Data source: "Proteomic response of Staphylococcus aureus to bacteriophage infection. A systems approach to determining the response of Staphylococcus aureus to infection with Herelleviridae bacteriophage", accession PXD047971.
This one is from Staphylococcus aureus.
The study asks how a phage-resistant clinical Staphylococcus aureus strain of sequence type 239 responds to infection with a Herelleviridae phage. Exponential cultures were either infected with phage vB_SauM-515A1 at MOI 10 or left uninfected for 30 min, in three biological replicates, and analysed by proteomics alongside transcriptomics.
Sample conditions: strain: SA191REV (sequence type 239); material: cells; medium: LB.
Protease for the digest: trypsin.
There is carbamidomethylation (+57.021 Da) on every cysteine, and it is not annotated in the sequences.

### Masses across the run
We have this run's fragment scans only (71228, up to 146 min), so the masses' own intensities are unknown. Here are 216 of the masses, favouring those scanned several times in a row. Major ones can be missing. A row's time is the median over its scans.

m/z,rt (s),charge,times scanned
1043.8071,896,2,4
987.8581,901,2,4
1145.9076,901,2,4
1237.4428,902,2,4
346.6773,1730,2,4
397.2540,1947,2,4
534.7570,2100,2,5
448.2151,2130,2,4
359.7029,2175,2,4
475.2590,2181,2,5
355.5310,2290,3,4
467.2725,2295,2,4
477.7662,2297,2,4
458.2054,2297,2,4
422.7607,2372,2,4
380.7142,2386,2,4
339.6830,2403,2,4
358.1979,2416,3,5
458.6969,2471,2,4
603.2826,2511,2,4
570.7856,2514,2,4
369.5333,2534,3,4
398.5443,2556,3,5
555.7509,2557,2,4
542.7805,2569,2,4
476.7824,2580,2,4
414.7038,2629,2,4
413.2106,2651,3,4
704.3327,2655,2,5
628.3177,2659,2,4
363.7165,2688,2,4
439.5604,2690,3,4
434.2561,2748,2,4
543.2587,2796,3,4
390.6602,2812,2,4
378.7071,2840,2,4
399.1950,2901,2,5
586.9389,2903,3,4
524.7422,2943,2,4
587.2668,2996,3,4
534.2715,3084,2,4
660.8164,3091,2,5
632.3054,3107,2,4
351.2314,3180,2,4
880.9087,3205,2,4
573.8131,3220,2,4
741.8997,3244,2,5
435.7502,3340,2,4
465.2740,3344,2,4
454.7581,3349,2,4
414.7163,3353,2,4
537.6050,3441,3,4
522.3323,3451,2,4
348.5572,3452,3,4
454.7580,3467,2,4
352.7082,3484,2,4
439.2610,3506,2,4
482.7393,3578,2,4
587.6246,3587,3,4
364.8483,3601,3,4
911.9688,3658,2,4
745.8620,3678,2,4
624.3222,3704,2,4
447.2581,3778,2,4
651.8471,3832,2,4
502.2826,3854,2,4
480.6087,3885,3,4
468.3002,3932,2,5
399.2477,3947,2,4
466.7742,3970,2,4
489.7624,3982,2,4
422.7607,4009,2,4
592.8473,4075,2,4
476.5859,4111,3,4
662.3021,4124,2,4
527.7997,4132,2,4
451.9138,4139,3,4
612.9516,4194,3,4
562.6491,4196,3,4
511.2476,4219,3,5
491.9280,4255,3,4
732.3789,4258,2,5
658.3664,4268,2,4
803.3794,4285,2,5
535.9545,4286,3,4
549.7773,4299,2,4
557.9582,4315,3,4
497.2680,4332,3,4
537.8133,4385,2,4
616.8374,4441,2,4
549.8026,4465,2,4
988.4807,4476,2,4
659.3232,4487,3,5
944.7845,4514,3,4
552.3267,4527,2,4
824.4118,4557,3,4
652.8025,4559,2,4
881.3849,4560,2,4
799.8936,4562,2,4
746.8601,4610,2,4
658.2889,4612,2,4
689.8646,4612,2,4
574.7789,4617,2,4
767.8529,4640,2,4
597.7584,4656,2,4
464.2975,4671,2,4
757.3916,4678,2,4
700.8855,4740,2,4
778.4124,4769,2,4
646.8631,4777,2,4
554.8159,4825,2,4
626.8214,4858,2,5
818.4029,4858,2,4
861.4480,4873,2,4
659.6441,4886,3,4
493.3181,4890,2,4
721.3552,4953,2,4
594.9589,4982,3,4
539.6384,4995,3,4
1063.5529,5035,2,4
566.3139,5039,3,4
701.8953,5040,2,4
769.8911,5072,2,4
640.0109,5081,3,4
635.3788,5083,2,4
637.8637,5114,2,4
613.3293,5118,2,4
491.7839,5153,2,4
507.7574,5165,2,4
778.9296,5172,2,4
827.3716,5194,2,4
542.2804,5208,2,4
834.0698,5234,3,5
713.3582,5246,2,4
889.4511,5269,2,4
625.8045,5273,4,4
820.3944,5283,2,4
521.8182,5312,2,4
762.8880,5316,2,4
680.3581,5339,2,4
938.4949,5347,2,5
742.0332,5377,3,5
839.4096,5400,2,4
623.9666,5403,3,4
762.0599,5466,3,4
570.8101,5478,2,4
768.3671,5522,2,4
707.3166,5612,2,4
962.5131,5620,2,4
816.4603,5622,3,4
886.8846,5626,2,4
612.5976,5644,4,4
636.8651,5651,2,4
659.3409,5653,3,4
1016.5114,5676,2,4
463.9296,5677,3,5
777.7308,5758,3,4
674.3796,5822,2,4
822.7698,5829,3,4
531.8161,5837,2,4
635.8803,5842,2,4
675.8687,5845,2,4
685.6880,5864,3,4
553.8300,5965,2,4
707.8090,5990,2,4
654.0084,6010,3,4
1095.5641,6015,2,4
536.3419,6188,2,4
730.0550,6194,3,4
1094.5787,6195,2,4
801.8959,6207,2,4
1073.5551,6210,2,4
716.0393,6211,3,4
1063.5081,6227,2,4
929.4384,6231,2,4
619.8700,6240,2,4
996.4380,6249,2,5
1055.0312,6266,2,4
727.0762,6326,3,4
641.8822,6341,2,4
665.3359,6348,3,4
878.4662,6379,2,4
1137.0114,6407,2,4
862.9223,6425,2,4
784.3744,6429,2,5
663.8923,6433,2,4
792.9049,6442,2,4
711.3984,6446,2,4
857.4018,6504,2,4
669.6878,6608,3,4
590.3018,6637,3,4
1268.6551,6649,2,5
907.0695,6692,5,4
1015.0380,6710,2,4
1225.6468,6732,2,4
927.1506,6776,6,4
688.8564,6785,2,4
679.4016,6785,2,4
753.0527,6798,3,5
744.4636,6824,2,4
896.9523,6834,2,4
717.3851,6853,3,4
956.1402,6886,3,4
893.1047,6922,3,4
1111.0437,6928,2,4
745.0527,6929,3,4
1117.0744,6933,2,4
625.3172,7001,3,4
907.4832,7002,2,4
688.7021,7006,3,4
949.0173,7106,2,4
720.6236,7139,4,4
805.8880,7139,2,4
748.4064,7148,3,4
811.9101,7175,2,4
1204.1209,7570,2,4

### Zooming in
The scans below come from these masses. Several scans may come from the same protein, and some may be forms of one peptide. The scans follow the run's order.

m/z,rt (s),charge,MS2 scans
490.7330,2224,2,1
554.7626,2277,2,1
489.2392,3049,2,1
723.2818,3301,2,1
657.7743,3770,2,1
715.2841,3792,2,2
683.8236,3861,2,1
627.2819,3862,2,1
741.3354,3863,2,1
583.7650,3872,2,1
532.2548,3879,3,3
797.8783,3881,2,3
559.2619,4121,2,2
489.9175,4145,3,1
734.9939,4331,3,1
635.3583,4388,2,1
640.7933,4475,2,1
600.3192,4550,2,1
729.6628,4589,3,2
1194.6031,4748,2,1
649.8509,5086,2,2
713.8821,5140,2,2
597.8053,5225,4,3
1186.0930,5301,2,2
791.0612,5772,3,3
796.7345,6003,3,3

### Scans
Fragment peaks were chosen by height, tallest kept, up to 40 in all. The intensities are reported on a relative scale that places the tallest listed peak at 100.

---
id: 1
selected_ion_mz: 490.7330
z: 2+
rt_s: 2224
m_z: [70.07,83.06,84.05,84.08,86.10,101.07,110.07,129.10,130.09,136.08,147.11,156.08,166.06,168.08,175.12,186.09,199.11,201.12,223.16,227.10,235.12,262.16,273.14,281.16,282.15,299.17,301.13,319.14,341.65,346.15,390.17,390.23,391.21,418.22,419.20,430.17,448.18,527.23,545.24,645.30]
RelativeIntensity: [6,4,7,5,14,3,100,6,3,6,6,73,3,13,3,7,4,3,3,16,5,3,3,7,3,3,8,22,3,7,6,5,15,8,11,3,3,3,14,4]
Candidate sequences:
1. QGIHPEYH	0.99
Source protein: Large ribosomal subunit protein bL31B (rpmE2, P66195)
Ion assignments: 70.07 -> immonium P | 84.05 -> immonium E-H2O | 86.10 -> immonium L/I | 101.07 -> a1 | 110.07 -> immonium H | 136.08 -> immonium Y | 156.08 -> y1 | 168.08 -> b2-H2O | 186.09 -> b2 | 199.11 -> int PE-CO | 227.10 -> int PE | 235.12 -> int HP | 281.16 -> b3-H2O | 282.15 -> b3-NH3 | 299.17 -> b3 | 301.13 -> y2-H2O | 319.14 -> y2 | 341.65 -> y5++ | 390.17 -> int PEY | 418.22 -> b4-H2O | 419.20 -> b4-NH3 | 430.17 -> y3-H2O | 448.18 -> y3 | 527.23 -> y4-H2O | 545.24 -> y4 | 645.30 -> b6-NH3

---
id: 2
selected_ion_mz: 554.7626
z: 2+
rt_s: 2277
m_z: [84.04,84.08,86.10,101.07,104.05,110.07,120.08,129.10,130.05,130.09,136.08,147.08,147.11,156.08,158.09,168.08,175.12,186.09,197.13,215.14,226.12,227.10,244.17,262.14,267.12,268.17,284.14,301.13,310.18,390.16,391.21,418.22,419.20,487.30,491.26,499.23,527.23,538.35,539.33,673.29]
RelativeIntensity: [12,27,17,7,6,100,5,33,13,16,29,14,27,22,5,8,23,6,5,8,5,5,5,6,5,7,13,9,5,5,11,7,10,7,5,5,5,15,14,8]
Relative to scan 1, this peptide measures about 128.06 Da heavier. Recurring here: that scan's b2. Shifted by that mass: that scan's y1 to 284.14 (y2 here), y4 to 673.29 (y5 here).
Candidate sequences:
1. QGIHPEYHQ	0.98
Source protein: Large ribosomal subunit protein bL31B (rpmE2, P66195)
Ion assignments: 84.04 -> immonium E-H2O | 86.10 -> immonium L/I | 101.07 -> a1 | 110.07 -> immonium H | 130.05 -> y1-NH3 | 136.08 -> immonium Y | 147.08 -> y1 | 158.09 -> a2 | 168.08 -> b2-H2O | 186.09 -> b2 | 227.10 -> int PE | 284.14 -> y2 | 301.13 -> int YH | 390.16 -> int PEY | 418.22 -> b4-H2O | 419.20 -> b4-NH3 | 527.23 -> int HPEY | 673.29 -> y5

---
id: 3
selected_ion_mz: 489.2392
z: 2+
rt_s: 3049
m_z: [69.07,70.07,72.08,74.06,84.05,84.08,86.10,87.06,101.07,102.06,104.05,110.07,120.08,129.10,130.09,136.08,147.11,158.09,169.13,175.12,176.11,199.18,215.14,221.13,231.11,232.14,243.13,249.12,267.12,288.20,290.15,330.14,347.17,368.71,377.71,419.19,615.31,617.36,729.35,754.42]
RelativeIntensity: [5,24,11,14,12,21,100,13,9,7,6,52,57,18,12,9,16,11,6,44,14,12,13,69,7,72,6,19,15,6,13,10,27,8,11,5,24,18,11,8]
Candidate sequences:
1. TFNPVEDR	0.99
Source protein: Nitroreductase (ACR79_12170, X5DRL9)
Ion assignments: 70.07 -> immonium P | 72.08 -> immonium V | 74.06 -> a1 | 84.05 -> immonium E-H2O | 87.06 -> immonium N | 102.06 -> immonium E | 120.08 -> immonium F | 158.09 -> y1-NH3 | 175.12 -> y1 | 221.13 -> a2 | 231.11 -> b2-H2O | 249.12 -> b2 | 290.15 -> y2 | 419.19 -> y3 | 615.31 -> y5 | 729.35 -> y6

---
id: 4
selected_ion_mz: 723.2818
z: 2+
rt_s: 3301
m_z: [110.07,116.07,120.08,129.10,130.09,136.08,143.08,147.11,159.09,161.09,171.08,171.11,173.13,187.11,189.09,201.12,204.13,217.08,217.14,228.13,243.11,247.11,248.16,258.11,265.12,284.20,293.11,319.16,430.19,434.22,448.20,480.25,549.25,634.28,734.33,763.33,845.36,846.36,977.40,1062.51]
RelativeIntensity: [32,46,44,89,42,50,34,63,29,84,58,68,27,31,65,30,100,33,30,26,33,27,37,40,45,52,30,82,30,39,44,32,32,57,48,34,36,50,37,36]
Candidate sequences:
1. TSSEM[+15.9949]MEWEDGK	0.55
2. TSSEMM[+15.9949]EWEDGK	0.45
Source protein: Large ribosomal subunit protein bL31B (rpmE2, P66195)
Ion assignments for the first candidate: 129.10 -> y1-H2O | 130.09 -> y1-NH3 | 147.11 -> y1 | 159.09 -> immonium W | 161.09 -> a2 | 171.08 -> b2-H2O | 187.11 -> y2-NH3 | 189.09 -> b2 | 204.13 -> y2 | 217.08 -> int SE | 258.11 -> b3-H2O | 319.16 -> y3 | 430.19 -> y4-H2O | 448.20 -> y4 | 634.28 -> y5 | 763.33 -> y6 | 977.40 -> y8-CH4SO
Likely interfering peptide: VAIVTVQGQDGETK (2+), giving 171.11 -> b2 | 248.16 -> y2 | 284.20 -> b3 | 434.22 -> y4 | 549.25 -> y5 | 734.33 -> y7 | 1062.51 -> y10

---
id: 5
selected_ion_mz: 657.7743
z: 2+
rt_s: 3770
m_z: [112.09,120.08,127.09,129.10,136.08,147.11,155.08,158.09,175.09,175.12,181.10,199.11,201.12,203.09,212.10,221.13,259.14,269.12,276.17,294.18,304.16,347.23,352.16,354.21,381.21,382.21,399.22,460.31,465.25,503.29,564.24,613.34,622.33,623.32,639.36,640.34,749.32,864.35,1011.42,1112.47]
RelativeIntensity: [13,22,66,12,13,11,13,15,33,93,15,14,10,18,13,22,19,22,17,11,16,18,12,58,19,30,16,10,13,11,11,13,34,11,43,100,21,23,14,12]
Candidate sequences:
1. AMTFDNAMEER	0.99
Source protein: Nitroreductase (ACR79_12170, X5DRL9)
Ion assignments: 112.09 -> immonium R-NH3 | 120.08 -> immonium F | 158.09 -> y1-NH3 | 175.09 -> a2 | 175.12 -> y1 | 203.09 -> b2 | 304.16 -> y2 | 564.24 -> y4 | 749.32 -> y6 | 864.35 -> y7 | 1011.42 -> y8 | 1112.47 -> y9

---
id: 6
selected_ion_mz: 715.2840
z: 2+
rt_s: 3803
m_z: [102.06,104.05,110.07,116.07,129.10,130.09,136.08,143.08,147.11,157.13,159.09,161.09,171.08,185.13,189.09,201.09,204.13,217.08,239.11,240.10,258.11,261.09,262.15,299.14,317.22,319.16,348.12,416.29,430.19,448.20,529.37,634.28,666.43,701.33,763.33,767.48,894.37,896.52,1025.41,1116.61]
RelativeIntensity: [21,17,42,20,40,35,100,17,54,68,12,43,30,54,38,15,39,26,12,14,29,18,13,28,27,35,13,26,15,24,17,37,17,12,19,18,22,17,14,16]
Candidate sequences:
1. TSSEMMEWEDGK	0.99
Source protein: Large ribosomal subunit protein bL31B (rpmE2, P66195)
Ion assignments: 102.06 -> immonium E | 104.05 -> immonium M | 129.10 -> y1-H2O | 130.09 -> y1-NH3 | 147.11 -> y1 | 159.09 -> immonium W | 161.09 -> a2 | 171.08 -> b2-H2O | 189.09 -> b2 | 204.13 -> y2 | 217.08 -> int SE | 258.11 -> b3-H2O | 261.09 -> int EM | 319.16 -> y3 | 348.12 -> int SEM | 430.19 -> y4-H2O | 448.20 -> y4 | 634.28 -> y5 | 763.33 -> y6 | 894.37 -> y7 | 1025.41 -> y8
Likely interfering peptide: LAEGYETHLVGIK (2+), giving 185.13 -> b2 | 317.22 -> y3 | 416.29 -> y4 | 529.37 -> y5 | 666.43 -> y6 | 767.48 -> y7 | 896.52 -> y8 | 1116.61 -> y10

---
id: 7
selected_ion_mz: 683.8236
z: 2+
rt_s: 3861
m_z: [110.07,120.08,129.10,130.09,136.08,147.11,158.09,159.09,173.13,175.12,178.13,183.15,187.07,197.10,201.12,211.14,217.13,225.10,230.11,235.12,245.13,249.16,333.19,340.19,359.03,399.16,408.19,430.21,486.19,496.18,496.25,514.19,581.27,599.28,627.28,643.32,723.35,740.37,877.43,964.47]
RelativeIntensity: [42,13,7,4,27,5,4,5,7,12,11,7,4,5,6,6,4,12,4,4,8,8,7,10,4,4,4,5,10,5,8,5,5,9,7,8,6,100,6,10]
Candidate sequences:
1. ISSDSHPFYTGR	0.99
Source protein: Large ribosomal subunit protein bL31B (rpmE2, P66195)
Ion assignments: 110.07 -> immonium H | 120.08 -> immonium F | 136.08 -> immonium Y | 158.09 -> y1-NH3 | 173.13 -> a2 | 175.12 -> y1 | 197.10 -> int SH-CO | 201.12 -> b2 | 217.13 -> int PF-CO | 225.10 -> int SH | 235.12 -> int HP | 245.13 -> int PF | 333.19 -> y3 | 408.19 -> int PFY | 430.21 -> y7-H2O++ | 496.25 -> y4 | 599.28 -> a6 | 627.28 -> b6 | 643.32 -> y5 | 723.35 -> y6-NH3 | 740.37 -> y6 | 877.43 -> y7 | 964.47 -> y8

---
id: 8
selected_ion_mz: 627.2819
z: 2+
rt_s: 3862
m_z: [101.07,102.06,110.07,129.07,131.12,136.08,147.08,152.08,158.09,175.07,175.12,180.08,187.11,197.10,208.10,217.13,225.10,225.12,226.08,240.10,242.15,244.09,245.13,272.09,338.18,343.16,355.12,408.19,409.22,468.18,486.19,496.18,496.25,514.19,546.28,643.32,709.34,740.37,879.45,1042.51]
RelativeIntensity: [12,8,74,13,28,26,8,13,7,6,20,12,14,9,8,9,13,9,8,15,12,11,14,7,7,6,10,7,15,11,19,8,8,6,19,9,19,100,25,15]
Against scan 7, the neutral mass is about 113.08 Da lighter. Recurring here: scan 7's y1, y4, y5 and y6. Moved by the same mass: scan 7's b6 to 514.19 (b5 here).
Candidate sequences:
1. SSDSHPFYTGR	0.99
Source protein: Large ribosomal subunit protein bL31B (rpmE2, P66195)
Ion assignments: 110.07 -> immonium H | 136.08 -> immonium Y | 147.08 -> a2 | 158.09 -> y1-NH3 | 175.07 -> b2 | 175.12 -> y1 | 197.10 -> int SH-CO | 217.13 -> int PF-CO | 225.10 -> int SH | 245.13 -> int PF | 272.09 -> b3-H2O | 408.19 -> int PFY | 486.19 -> a5 | 496.18 -> b5-H2O | 496.25 -> y4 | 514.19 -> b5 | 643.32 -> y5 | 740.37 -> y6

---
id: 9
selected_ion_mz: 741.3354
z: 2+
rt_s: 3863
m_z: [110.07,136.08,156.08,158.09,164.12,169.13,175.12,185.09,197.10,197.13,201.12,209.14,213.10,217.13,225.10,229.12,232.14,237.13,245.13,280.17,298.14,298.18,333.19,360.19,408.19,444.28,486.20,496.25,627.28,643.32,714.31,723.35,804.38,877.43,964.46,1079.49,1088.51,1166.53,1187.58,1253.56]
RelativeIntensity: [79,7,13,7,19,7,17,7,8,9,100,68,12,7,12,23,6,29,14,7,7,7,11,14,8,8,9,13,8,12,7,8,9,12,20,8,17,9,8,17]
Compared with scan 7, this peptide measures about 115.02 Da heavier. Shared peaks include that scan's y1, y3, y4, y5, y7 and y8.
Candidate sequences:
1. DISSDSHPFYTGR	0.99
Source protein: Large ribosomal subunit protein bL31B (rpmE2, P66195)
Ion assignments: 110.07 -> immonium H | 136.08 -> immonium Y | 158.09 -> y1-NH3 | 175.12 -> y1 | 197.10 -> int SH-CO | 201.12 -> a2 | 217.13 -> int PF-CO | 225.10 -> int SH | 229.12 -> b2 | 232.14 -> y2 | 245.13 -> int PF | 298.14 -> b3-H2O | 333.19 -> y3 | 408.19 -> int PFY | 496.25 -> y4 | 627.28 -> y11++ | 643.32 -> y5 | 723.35 -> y6-NH3 | 877.43 -> y7 | 964.46 -> y8 | 1079.49 -> y9 | 1166.53 -> y10 | 1253.56 -> y11

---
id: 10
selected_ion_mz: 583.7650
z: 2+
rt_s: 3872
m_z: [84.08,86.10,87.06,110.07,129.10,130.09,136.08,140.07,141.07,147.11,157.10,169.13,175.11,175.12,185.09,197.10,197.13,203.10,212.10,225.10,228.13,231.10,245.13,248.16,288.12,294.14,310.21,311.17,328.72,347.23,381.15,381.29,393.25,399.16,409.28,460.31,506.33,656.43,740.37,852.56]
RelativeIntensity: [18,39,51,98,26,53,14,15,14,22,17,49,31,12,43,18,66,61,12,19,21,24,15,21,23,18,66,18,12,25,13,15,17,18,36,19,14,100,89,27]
Candidate sequences:
1. SDSHPFYTGR	0.45
Source protein: Large ribosomal subunit protein bL31B (rpmE2, P66195), if the peptide is right
Ion assignments: 110.07 -> immonium H | 136.08 -> immonium Y | 175.12 -> y1 | 740.37 -> y6

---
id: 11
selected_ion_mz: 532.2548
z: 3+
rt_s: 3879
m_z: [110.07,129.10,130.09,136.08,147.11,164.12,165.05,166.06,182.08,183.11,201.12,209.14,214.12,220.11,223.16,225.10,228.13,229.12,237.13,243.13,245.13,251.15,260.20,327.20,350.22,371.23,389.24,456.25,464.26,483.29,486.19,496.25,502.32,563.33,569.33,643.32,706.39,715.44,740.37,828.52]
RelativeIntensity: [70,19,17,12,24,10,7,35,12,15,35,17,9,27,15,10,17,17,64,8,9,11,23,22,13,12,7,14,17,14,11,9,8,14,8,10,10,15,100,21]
Against scan 7, the neutral mass is about 228.11 Da heavier. Shared peaks include that scan's y4, y5 and y6.
Candidate sequences:
1. LDISSDSHPFYTGR	0.90
Source protein: Large ribosomal subunit protein bL31B (rpmE2, P66195)
Ion assignments: 110.07 -> immonium H | 136.08 -> immonium Y | 201.12 -> a2 | 229.12 -> b2 | 496.25 -> y4 | 643.32 -> y5 | 740.37 -> y6
Likely interfering peptide: VHINVIEIK (2+), giving 147.11 -> y1 | 237.13 -> b2 | 260.20 -> y2 | 350.22 -> b3 | 389.24 -> y3 | 464.26 -> b4 | 502.32 -> y4 | 563.33 -> b5 | 715.44 -> y6 | 828.52 -> y7

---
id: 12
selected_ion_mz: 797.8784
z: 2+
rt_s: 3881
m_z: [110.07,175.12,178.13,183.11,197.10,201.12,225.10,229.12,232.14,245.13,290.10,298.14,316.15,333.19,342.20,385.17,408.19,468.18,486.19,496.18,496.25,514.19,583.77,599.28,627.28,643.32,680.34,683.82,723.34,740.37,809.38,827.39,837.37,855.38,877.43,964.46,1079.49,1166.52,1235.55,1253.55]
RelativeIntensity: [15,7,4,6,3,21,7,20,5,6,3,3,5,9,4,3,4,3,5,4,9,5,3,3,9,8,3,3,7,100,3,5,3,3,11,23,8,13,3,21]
The same neutral mass as scan 11, at another charge and at about the same time. Shared peaks include that scan's b2, y4, y5 and y6.
Candidate sequences:
1. LDISSDSHPFYTGR	0.99
Source protein: Large ribosomal subunit protein bL31B (rpmE2, P66195)
Ion assignments: 110.07 -> immonium H | 175.12 -> y1 | 197.10 -> int SH-CO | 201.12 -> a2 | 225.10 -> int SH | 229.12 -> b2 | 232.14 -> y2 | 245.13 -> int PF | 290.10 -> int SSD | 333.19 -> y3 | 342.20 -> b3 | 408.19 -> int PFY | 496.25 -> y4 | 583.77 -> y10++ | 627.28 -> y11++ | 643.32 -> y5 | 683.82 -> y12++ | 723.34 -> y6-NH3 | 740.37 -> y6 | 827.39 -> a8 | 837.37 -> b8-H2O | 855.38 -> b8 | 877.43 -> y7 | 964.46 -> y8 | 1079.49 -> y9 | 1166.52 -> y10 | 1235.55 -> y11-H2O | 1253.55 -> y11

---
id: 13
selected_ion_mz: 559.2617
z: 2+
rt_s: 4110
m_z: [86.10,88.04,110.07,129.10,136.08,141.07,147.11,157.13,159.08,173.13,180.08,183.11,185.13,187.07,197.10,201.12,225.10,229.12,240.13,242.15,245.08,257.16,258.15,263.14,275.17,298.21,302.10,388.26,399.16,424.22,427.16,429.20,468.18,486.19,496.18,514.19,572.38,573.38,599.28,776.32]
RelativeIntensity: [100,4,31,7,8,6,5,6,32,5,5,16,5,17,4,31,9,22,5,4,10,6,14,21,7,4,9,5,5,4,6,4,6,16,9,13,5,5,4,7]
Relative to scan 12, the neutral mass is about 477.23 Da lighter. The peaks in common include that scan's b2. Shifted by that mass: that scan's y6 to 263.14 (y2 here), y11 to 776.32 (y7 here).
Candidate sequences:
1. LDISSDSHPF	0.50
Source protein: Large ribosomal subunit protein bL31B (rpmE2, P66195), if the peptide is right
Ion assignments: 86.10 -> immonium L/I | 88.04 -> immonium D | 110.07 -> immonium H | 197.10 -> int SH-CO | 201.12 -> a2 | 225.10 -> int SH | 229.12 -> b2 | 263.14 -> y2 | 427.16 -> int SDSH | 776.32 -> y7

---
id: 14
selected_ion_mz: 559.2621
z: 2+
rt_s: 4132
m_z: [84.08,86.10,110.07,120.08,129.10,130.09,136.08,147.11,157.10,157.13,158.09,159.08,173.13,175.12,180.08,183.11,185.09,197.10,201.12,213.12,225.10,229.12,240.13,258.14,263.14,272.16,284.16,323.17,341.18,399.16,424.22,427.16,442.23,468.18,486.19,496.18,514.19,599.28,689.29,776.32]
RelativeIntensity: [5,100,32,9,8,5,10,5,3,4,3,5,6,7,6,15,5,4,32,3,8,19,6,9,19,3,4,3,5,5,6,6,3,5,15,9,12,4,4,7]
Against scan 12, this peptide measures about 477.23 Da lighter. The peaks in common include that scan's b2. Moved by the same mass: that scan's y6 to 263.14 (y2 here), y10 to 689.29 (y6 here), y11 to 776.32 (y7 here).
Candidate sequences:
1. LDISSDSHPF	0.70
Source protein: Large ribosomal subunit protein bL31B (rpmE2, P66195), if the peptide is right
Ion assignments: 86.10 -> immonium L/I | 110.07 -> immonium H | 120.08 -> immonium F | 197.10 -> int SH-CO | 201.12 -> a2 | 225.10 -> int SH | 229.12 -> b2 | 263.14 -> y2 | 427.16 -> int SDSH | 689.29 -> y6 | 776.32 -> y7

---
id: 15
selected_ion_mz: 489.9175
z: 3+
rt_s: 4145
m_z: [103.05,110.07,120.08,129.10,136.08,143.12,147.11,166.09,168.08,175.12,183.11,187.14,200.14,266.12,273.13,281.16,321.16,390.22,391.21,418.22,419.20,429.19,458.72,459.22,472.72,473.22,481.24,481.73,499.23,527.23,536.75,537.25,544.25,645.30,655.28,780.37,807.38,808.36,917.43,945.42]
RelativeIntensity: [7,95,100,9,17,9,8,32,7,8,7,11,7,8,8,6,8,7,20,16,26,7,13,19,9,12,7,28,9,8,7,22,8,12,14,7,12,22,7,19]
Candidate sequences:
1. QGIHPEYHQVIF	0.60
Source protein: Large ribosomal subunit protein bL31B (rpmE2, P66195), if the peptide is right
Ion assignments: 110.07 -> immonium H | 120.08 -> immonium F | 136.08 -> immonium Y | 166.09 -> y1 | 168.08 -> b2-H2O | 266.12 -> int HQ | 281.16 -> b3-H2O | 418.22 -> b4-H2O | 419.20 -> b4-NH3 | 429.19 -> int YHQ | 472.72 -> b8-H2O++ | 473.22 -> b8-NH3++ | 481.73 -> b8++ | 527.23 -> int HPEY | 536.75 -> b9-H2O++ | 537.25 -> b9-NH3++ | 645.30 -> b6-NH3 | 655.28 -> int PEYHQ | 807.38 -> b7-H2O | 808.36 -> b7-NH3 | 945.42 -> b8-NH3

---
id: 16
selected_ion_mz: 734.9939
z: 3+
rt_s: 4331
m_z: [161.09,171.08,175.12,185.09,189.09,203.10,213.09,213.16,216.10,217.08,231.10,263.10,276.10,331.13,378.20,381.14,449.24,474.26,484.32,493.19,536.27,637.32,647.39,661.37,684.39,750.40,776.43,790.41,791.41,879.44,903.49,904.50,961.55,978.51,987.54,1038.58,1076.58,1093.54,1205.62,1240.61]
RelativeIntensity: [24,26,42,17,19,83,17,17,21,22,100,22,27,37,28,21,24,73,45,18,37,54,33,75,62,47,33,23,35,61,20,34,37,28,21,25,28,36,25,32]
Candidate sequences:
1. TSSEM[+15.9949]MEWEDGKEYPVIR	0.45
2. TSSEMM[+15.9949]EWEDGKEYPVIR	0.45
Source protein: Large ribosomal subunit protein bL31B (rpmE2, P66195)
Ion assignments for the first candidate: 161.09 -> a2 | 171.08 -> b2-H2O | 175.12 -> y1 | 189.09 -> b2 | 484.32 -> y4 | 647.39 -> y5 | 776.43 -> y6 | 961.55 -> y8 | 1076.58 -> y9 | 1205.62 -> y10
Likely interfering peptide: TEFDVELTSAGSSK (2+), giving 231.10 -> b2 | 378.20 -> y4 | 449.24 -> y5 | 493.19 -> b4 | 536.27 -> y6 | 637.32 -> y7 | 750.40 -> y8 | 879.44 -> y9 | 978.51 -> y10 | 1093.54 -> y11 | 1240.61 -> y12

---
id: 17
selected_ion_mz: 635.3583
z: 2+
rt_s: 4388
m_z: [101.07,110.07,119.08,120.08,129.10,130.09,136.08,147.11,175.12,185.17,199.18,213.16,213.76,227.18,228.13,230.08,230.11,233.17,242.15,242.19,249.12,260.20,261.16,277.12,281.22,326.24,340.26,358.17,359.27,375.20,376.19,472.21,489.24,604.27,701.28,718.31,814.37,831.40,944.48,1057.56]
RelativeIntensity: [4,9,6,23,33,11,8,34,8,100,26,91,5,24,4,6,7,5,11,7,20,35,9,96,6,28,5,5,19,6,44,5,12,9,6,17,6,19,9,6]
Candidate sequences:
1. IVLLLNDNNNK	0.90
Source protein: Nitroreductase (ACR79_12170, X5DRL9)
Ion assignments: 129.10 -> y1-H2O | 130.09 -> y1-NH3 | 147.11 -> y1 | 185.17 -> a2 | 199.18 -> int LL-CO | 213.16 -> b2 | 227.18 -> int LL | 228.13 -> int LN | 230.08 -> int ND | 261.16 -> y2 | 326.24 -> b3 | 340.26 -> int LLL | 358.17 -> y3-NH3 | 375.20 -> y3 | 472.21 -> y4-NH3 | 489.24 -> y4 | 604.27 -> y5 | 701.28 -> y6-NH3 | 718.31 -> y6 | 814.37 -> y7-NH3 | 831.40 -> y7 | 944.48 -> y8 | 1057.56 -> y9

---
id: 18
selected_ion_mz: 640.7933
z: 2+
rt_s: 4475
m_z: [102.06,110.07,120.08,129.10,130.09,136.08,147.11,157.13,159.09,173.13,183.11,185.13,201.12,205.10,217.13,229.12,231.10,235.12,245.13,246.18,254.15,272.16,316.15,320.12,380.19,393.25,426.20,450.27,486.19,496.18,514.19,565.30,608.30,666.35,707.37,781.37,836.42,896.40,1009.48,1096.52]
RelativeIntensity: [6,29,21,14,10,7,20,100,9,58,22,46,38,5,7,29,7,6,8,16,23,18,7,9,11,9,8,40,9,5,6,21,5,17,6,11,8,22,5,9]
Candidate sequences: unassigned

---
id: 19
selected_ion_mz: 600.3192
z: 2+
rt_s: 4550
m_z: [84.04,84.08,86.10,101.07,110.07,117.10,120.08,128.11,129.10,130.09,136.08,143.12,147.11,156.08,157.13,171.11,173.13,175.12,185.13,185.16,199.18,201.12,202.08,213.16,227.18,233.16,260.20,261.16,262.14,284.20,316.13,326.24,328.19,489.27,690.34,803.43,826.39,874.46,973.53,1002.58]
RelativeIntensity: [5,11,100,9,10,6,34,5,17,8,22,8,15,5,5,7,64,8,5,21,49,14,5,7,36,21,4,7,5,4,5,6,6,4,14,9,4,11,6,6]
Candidate sequences:
1. IFLDTTTNFK	0.70
Source protein: Large ribosomal subunit protein bL31B (rpmE2, P66195), if the peptide is right
Ion assignments: 84.08 -> immonium K-NH3 | 86.10 -> immonium L/I | 120.08 -> immonium F | 129.10 -> y1-H2O | 130.09 -> y1-NH3 | 147.11 -> y1 | 233.16 -> a2 | 261.16 -> b2 | 489.27 -> b4 | 826.39 -> y7

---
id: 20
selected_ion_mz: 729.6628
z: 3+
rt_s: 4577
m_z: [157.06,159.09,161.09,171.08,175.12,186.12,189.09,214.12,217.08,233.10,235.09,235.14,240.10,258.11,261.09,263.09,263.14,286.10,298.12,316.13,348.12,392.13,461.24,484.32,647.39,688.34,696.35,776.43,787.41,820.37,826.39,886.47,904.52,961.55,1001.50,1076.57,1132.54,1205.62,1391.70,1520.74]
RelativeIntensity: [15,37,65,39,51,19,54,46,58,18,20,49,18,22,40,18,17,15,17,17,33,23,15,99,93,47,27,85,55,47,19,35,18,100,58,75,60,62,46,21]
Compared with scan 6, this peptide measures about 757.41 Da heavier. Recurring here: that scan's b2. Shifted by that mass: scan 6's y1 to 904.52 (y7 here), y2 to 961.55 (y8 here), y3 to 1076.57 (y9 here), y4 to 1205.62 (y10 here), y5 to 1391.70 (y11 here).
Candidate sequences:
1. TSSEMMEWEDGKEYPVIR	0.99
Source protein: Large ribosomal subunit protein bL31B (rpmE2, P66195)
Ion assignments: 159.09 -> immonium W | 161.09 -> a2 | 171.08 -> b2-H2O | 175.12 -> y1 | 186.12 -> int GK | 189.09 -> b2 | 217.08 -> int SE | 233.10 -> int EM-CO | 235.09 -> int MM-CO | 258.11 -> b3-H2O | 261.09 -> int EM | 263.09 -> int MM | 298.12 -> int EW-H2O | 316.13 -> int EW | 348.12 -> int SEM | 392.13 -> int EMM | 484.32 -> y4 | 647.39 -> y5 | 696.35 -> y11++ | 776.43 -> y6 | 826.39 -> y13++ | 904.52 -> y7 | 961.55 -> y8 | 1076.57 -> y9 | 1205.62 -> y10 | 1391.70 -> y11 | 1520.74 -> y12
Likely interfering peptide: GGVIMDVVNAEQAR (2+), giving 214.12 -> b3 | 688.34 -> y6 | 787.41 -> y7 | 886.47 -> y8 | 1001.50 -> y9 | 1132.54 -> y10

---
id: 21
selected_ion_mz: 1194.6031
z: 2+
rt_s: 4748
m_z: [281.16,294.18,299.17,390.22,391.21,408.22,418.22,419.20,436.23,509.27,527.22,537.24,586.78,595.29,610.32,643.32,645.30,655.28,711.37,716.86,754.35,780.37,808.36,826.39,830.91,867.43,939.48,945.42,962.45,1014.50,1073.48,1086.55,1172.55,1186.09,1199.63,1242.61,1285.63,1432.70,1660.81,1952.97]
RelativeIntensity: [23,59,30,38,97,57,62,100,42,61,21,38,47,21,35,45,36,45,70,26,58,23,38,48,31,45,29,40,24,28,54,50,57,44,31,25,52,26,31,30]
Candidate sequences:
1. QGIHPEYHQVIFLDTTTNFK	0.99
Source protein: Large ribosomal subunit protein bL31B (rpmE2, P66195)
Ion assignments: 281.16 -> b3-H2O | 294.18 -> y2 | 299.17 -> b3 | 408.22 -> y3 | 418.22 -> b4-H2O | 419.20 -> b4-NH3 | 436.23 -> b4 | 509.27 -> y4 | 527.22 -> int HPEY | 586.78 -> b10-NH3++ | 595.29 -> b10++ | 610.32 -> y5 | 643.32 -> b11-NH3++ | 645.30 -> b6-NH3 | 655.28 -> int PEYHQ | 711.37 -> y6 | 716.86 -> b12-NH3++ | 754.35 -> int PEYHQV | 808.36 -> b7-NH3 | 826.39 -> y7 | 830.91 -> b14-NH3++ | 939.48 -> y8 | 945.42 -> b8-NH3 | 962.45 -> b8 | 1073.48 -> b9-NH3 | 1086.55 -> y9 | 1172.55 -> b10-NH3 | 1186.09 -> p-NH3++ | 1199.63 -> y10 | 1285.63 -> b11-NH3 | 1432.70 -> b12-NH3 | 1660.81 -> b14-NH3 | 1952.97 -> y16

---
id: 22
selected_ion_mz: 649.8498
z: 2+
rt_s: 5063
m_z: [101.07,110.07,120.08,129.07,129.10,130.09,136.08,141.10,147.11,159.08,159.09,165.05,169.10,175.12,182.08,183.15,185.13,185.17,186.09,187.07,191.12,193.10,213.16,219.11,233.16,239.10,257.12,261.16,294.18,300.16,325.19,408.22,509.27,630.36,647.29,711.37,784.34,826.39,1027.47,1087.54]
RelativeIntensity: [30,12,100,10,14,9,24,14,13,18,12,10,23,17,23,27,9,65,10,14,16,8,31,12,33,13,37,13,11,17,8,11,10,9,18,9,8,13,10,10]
Against scan 21, this peptide measures about 1089.51 Da lighter. Recurring here: that scan's y2, y3, y4, y6 and y7.
Candidate sequences:
1. VIFLDTTTNFK	0.99
Source protein: Large ribosomal subunit protein bL31B (rpmE2, P66195)
Ion assignments: 120.08 -> immonium F | 129.10 -> y1-H2O | 130.09 -> y1-NH3 | 147.11 -> y1 | 185.17 -> a2 | 213.16 -> b2 | 294.18 -> y2 | 408.22 -> y3 | 509.27 -> y4 | 711.37 -> y6 | 826.39 -> y7

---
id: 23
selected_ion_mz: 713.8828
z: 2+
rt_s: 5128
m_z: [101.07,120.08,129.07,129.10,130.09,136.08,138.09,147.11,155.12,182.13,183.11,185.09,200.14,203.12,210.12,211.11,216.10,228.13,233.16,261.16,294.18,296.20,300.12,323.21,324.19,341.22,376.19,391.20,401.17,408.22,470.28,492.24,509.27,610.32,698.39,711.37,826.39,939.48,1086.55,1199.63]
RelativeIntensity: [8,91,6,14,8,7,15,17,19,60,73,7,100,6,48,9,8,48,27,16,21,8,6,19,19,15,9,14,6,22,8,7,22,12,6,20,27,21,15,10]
Against scan 22, the neutral mass is about 128.07 Da heavier. Recurring here: scan 22's y1, y2, y3, y4, y6 and y7. Shifted by that mass: scan 22's b2 to 341.22 (b3 here).
Candidate sequences:
1. QVIFLDTTTNFK	0.99
Source protein: Large ribosomal subunit protein bL31B (rpmE2, P66195)
Ion assignments: 101.07 -> a1 | 120.08 -> immonium F | 129.10 -> y1-H2O | 130.09 -> y1-NH3 | 147.11 -> y1 | 200.14 -> a2 | 210.12 -> b2-H2O | 211.11 -> b2-NH3 | 216.10 -> int TN | 228.13 -> b2 | 233.16 -> int IF-CO | 261.16 -> int IF | 294.18 -> y2 | 323.21 -> b3-H2O | 324.19 -> b3-NH3 | 341.22 -> b3 | 376.19 -> int FLD | 391.20 -> y3-NH3 | 408.22 -> y3 | 470.28 -> b4-H2O | 492.24 -> y4-NH3 | 509.27 -> y4 | 610.32 -> y5 | 698.39 -> b6-H2O | 711.37 -> y6 | 826.39 -> y7 | 939.48 -> y8 | 1086.55 -> y9 | 1199.63 -> y10

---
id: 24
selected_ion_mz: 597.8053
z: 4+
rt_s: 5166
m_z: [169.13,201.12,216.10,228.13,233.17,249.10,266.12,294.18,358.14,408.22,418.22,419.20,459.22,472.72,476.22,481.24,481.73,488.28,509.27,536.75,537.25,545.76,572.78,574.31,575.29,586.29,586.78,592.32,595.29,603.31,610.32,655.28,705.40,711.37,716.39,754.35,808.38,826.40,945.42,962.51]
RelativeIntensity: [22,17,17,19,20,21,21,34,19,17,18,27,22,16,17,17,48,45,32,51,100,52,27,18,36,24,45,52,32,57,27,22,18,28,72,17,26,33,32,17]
The same neutral mass as scan 21, in a different charge state, but 7 min later. Recurring here: scan 21's b10++, y2, y3, y4, y5, y6 and y7.
Candidate sequences:
1. QGIHPEYHQVIFLDTTTNFK	0.90
Source protein: Large ribosomal subunit protein bL31B (rpmE2, P66195)
Ion assignments: 216.10 -> int TN | 228.13 -> int QV | 266.12 -> int HQ | 294.18 -> y2 | 408.22 -> y3 | 418.22 -> b4-H2O | 419.20 -> b4-NH3 | 472.72 -> b8-H2O++ | 481.73 -> b8++ | 509.27 -> y4 | 536.75 -> b9-H2O++ | 537.25 -> b9-NH3++ | 545.76 -> b9++ | 586.29 -> b10-H2O++ | 586.78 -> b10-NH3++ | 595.29 -> b10++ | 610.32 -> y5 | 655.28 -> int PEYHQ | 711.37 -> y6 | 754.35 -> int PEYHQV | 826.40 -> y7 | 945.42 -> b8-NH3

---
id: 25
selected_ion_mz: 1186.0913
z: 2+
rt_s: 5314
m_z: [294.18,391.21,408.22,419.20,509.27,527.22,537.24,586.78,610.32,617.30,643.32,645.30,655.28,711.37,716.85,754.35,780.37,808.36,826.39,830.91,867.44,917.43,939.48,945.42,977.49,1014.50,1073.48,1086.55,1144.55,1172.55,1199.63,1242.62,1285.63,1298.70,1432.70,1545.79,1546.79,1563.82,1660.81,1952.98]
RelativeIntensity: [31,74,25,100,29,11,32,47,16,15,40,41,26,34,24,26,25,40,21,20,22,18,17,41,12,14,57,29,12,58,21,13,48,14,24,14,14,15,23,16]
Relative to scan 21, the neutral mass is about 17.02 Da lighter. The peaks in common include that scan's y4, y5, y6, y7, y8, y9, y10 and y16. Shifted by that mass, divided by the ion's charge: that scan's b4 to 419.20, b8 to 945.42, b10++ to 586.78.
Candidate sequences:
1. [-17.0265]-QGIHPEYHQVIFLDTTTNFK	0.99
Source protein: Large ribosomal subunit protein bL31B (rpmE2, P66195)
Ion assignments: 294.18 -> y2 | 391.21 -> a4 | 408.22 -> y3 | 419.20 -> b4 | 509.27 -> y4 | 527.22 -> int HPEY | 586.78 -> b10++ | 610.32 -> y5 | 617.30 -> a6 | 643.32 -> b11++ | 645.30 -> b6 | 655.28 -> int PEYHQ | 711.37 -> y6 | 716.85 -> b12++ | 754.35 -> int PEYHQV | 780.37 -> a7 | 808.36 -> b7 | 826.39 -> y7 | 830.91 -> b14++ | 917.43 -> a8 | 939.48 -> y8 | 945.42 -> b8 | 1073.48 -> b9 | 1086.55 -> y9 | 1144.55 -> a10 | 1172.55 -> b10 | 1199.63 -> y10 | 1285.63 -> b11 | 1298.70 -> y11 | 1432.70 -> b12 | 1545.79 -> b13 | 1546.79 -> y13-NH3 | 1563.82 -> y13 | 1660.81 -> b14 | 1952.98 -> y16

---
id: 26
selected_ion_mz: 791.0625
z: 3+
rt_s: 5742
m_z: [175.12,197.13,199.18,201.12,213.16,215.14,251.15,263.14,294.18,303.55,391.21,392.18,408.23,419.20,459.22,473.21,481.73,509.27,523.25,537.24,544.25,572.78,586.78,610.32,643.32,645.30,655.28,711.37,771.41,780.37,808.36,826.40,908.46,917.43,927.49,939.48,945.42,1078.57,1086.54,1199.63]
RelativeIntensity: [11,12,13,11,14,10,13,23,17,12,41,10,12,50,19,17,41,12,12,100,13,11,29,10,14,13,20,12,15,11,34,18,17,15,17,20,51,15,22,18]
Same neutral mass as scan 25, in a different charge state, but 7 min later. The peaks in common include that scan's y3, y4, y5, y6, y7, y8, y9 and y10.
Candidate sequences:
1. [-17.0265]-QGIHPEYHQVIFLDTTTNFK	0.99
Source protein: Large ribosomal subunit protein bL31B (rpmE2, P66195)
Ion assignments: 213.16 -> int VI | 251.15 -> int IH | 294.18 -> y2 | 391.21 -> a4 | 408.23 -> y3 | 419.20 -> b4 | 473.21 -> b8++ | 509.27 -> y4 | 537.24 -> b9++ | 586.78 -> b10++ | 610.32 -> y5 | 643.32 -> b11++ | 645.30 -> b6 | 655.28 -> int PEYHQ | 711.37 -> y6 | 780.37 -> a7 | 808.36 -> b7 | 826.40 -> y7 | 917.43 -> a8 | 939.48 -> y8 | 945.42 -> b8 | 1086.54 -> y9 | 1199.63 -> y10

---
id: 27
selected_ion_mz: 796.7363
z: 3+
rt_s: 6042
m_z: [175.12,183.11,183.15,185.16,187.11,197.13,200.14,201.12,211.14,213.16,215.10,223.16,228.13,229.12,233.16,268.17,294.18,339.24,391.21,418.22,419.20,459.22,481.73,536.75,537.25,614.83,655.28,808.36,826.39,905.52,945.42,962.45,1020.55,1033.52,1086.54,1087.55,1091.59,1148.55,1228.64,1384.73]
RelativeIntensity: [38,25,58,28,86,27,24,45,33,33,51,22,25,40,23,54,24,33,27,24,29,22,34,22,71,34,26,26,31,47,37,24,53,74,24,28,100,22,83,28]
The same neutral mass as scan 21, at another charge, but 22 min later. The peaks in common include scan 21's b8, y2, y7 and y9.
Candidate sequences:
1. QGIHPEYHQVIFLDTTTNFK	0.60
Source protein: Large ribosomal subunit protein bL31B (rpmE2, P66195), if the peptide is right
Ion assignments: 294.18 -> y2 | 418.22 -> b4-H2O | 419.20 -> b4-NH3 | 481.73 -> b8++ | 536.75 -> b9-H2O++ | 537.25 -> b9-NH3++ | 655.28 -> int PEYHQ | 808.36 -> b7-NH3 | 826.39 -> y7 | 945.42 -> b8-NH3 | 962.45 -> b8 | 1086.54 -> y9 | 1087.55 -> y9 M+1

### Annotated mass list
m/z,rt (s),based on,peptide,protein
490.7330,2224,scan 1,QGIHPEYH,rpmE2
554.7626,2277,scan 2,QGIHPEYHQ,rpmE2
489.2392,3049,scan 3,TFNPVEDR,Nitroreductase (X5DRL9)
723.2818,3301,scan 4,TSSEM[+15.9949]MEWEDGK (site uncertain),rpmE2
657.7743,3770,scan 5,AMTFDNAMEER,Nitroreductase (X5DRL9)
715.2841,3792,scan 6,TSSEMMEWEDGK,rpmE2
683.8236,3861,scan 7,ISSDSHPFYTGR,rpmE2
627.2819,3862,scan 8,SSDSHPFYTGR,rpmE2
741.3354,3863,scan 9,DISSDSHPFYTGR,rpmE2
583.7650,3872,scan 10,SDSHPFYTGR (only a guess),"rpmE2, if the peptide is right"
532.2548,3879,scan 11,LDISSDSHPFYTGR,rpmE2
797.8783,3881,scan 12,LDISSDSHPFYTGR,rpmE2
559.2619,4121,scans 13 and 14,LDISSDSHPF (uncertain),"rpmE2, if the peptide is right"
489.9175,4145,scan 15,QGIHPEYHQVIF (uncertain),"rpmE2, if the peptide is right"
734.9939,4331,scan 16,TSSEM[+15.9949]MEWEDGKEYPVIR (site uncertain),rpmE2
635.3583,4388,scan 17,IVLLLNDNNNK,Nitroreductase (X5DRL9)
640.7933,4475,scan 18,unknown,-
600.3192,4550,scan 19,IFLDTTTNFK (uncertain),"rpmE2, if the peptide is right"
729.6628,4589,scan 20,TSSEMMEWEDGKEYPVIR,rpmE2
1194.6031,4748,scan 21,QGIHPEYHQVIFLDTTTNFK,rpmE2
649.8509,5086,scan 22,VIFLDTTTNFK,rpmE2
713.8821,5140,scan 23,QVIFLDTTTNFK,rpmE2
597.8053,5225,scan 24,QGIHPEYHQVIFLDTTTNFK,rpmE2
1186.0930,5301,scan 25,[-17.0265]-QGIHPEYHQVIFLDTTTNFK,rpmE2
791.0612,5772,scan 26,[-17.0265]-QGIHPEYHQVIFLDTTTNFK,rpmE2
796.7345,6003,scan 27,QGIHPEYHQVIFLDTTTNFK (uncertain),"rpmE2, if the peptide is right"

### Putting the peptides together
- Scans 1, 2, 4, 6, 7, 8, 9, 11, 12, 16, 20, 21, 22, 23, 24, 25 and 26: 11 peptides of Large ribosomal subunit protein bL31B (rpmE2, P66195). These scans cover residues 3-22 and 30-61 of its 84 residues. Scans 10, 13, 14, 15, 19 and 27 may belong here too.
- Scans 3, 5 and 17: 3 peptides of Nitroreductase (ACR79_12170, X5DRL9). These scans cover residues 10-20, 59-69 and 196-203 of its 208 residues.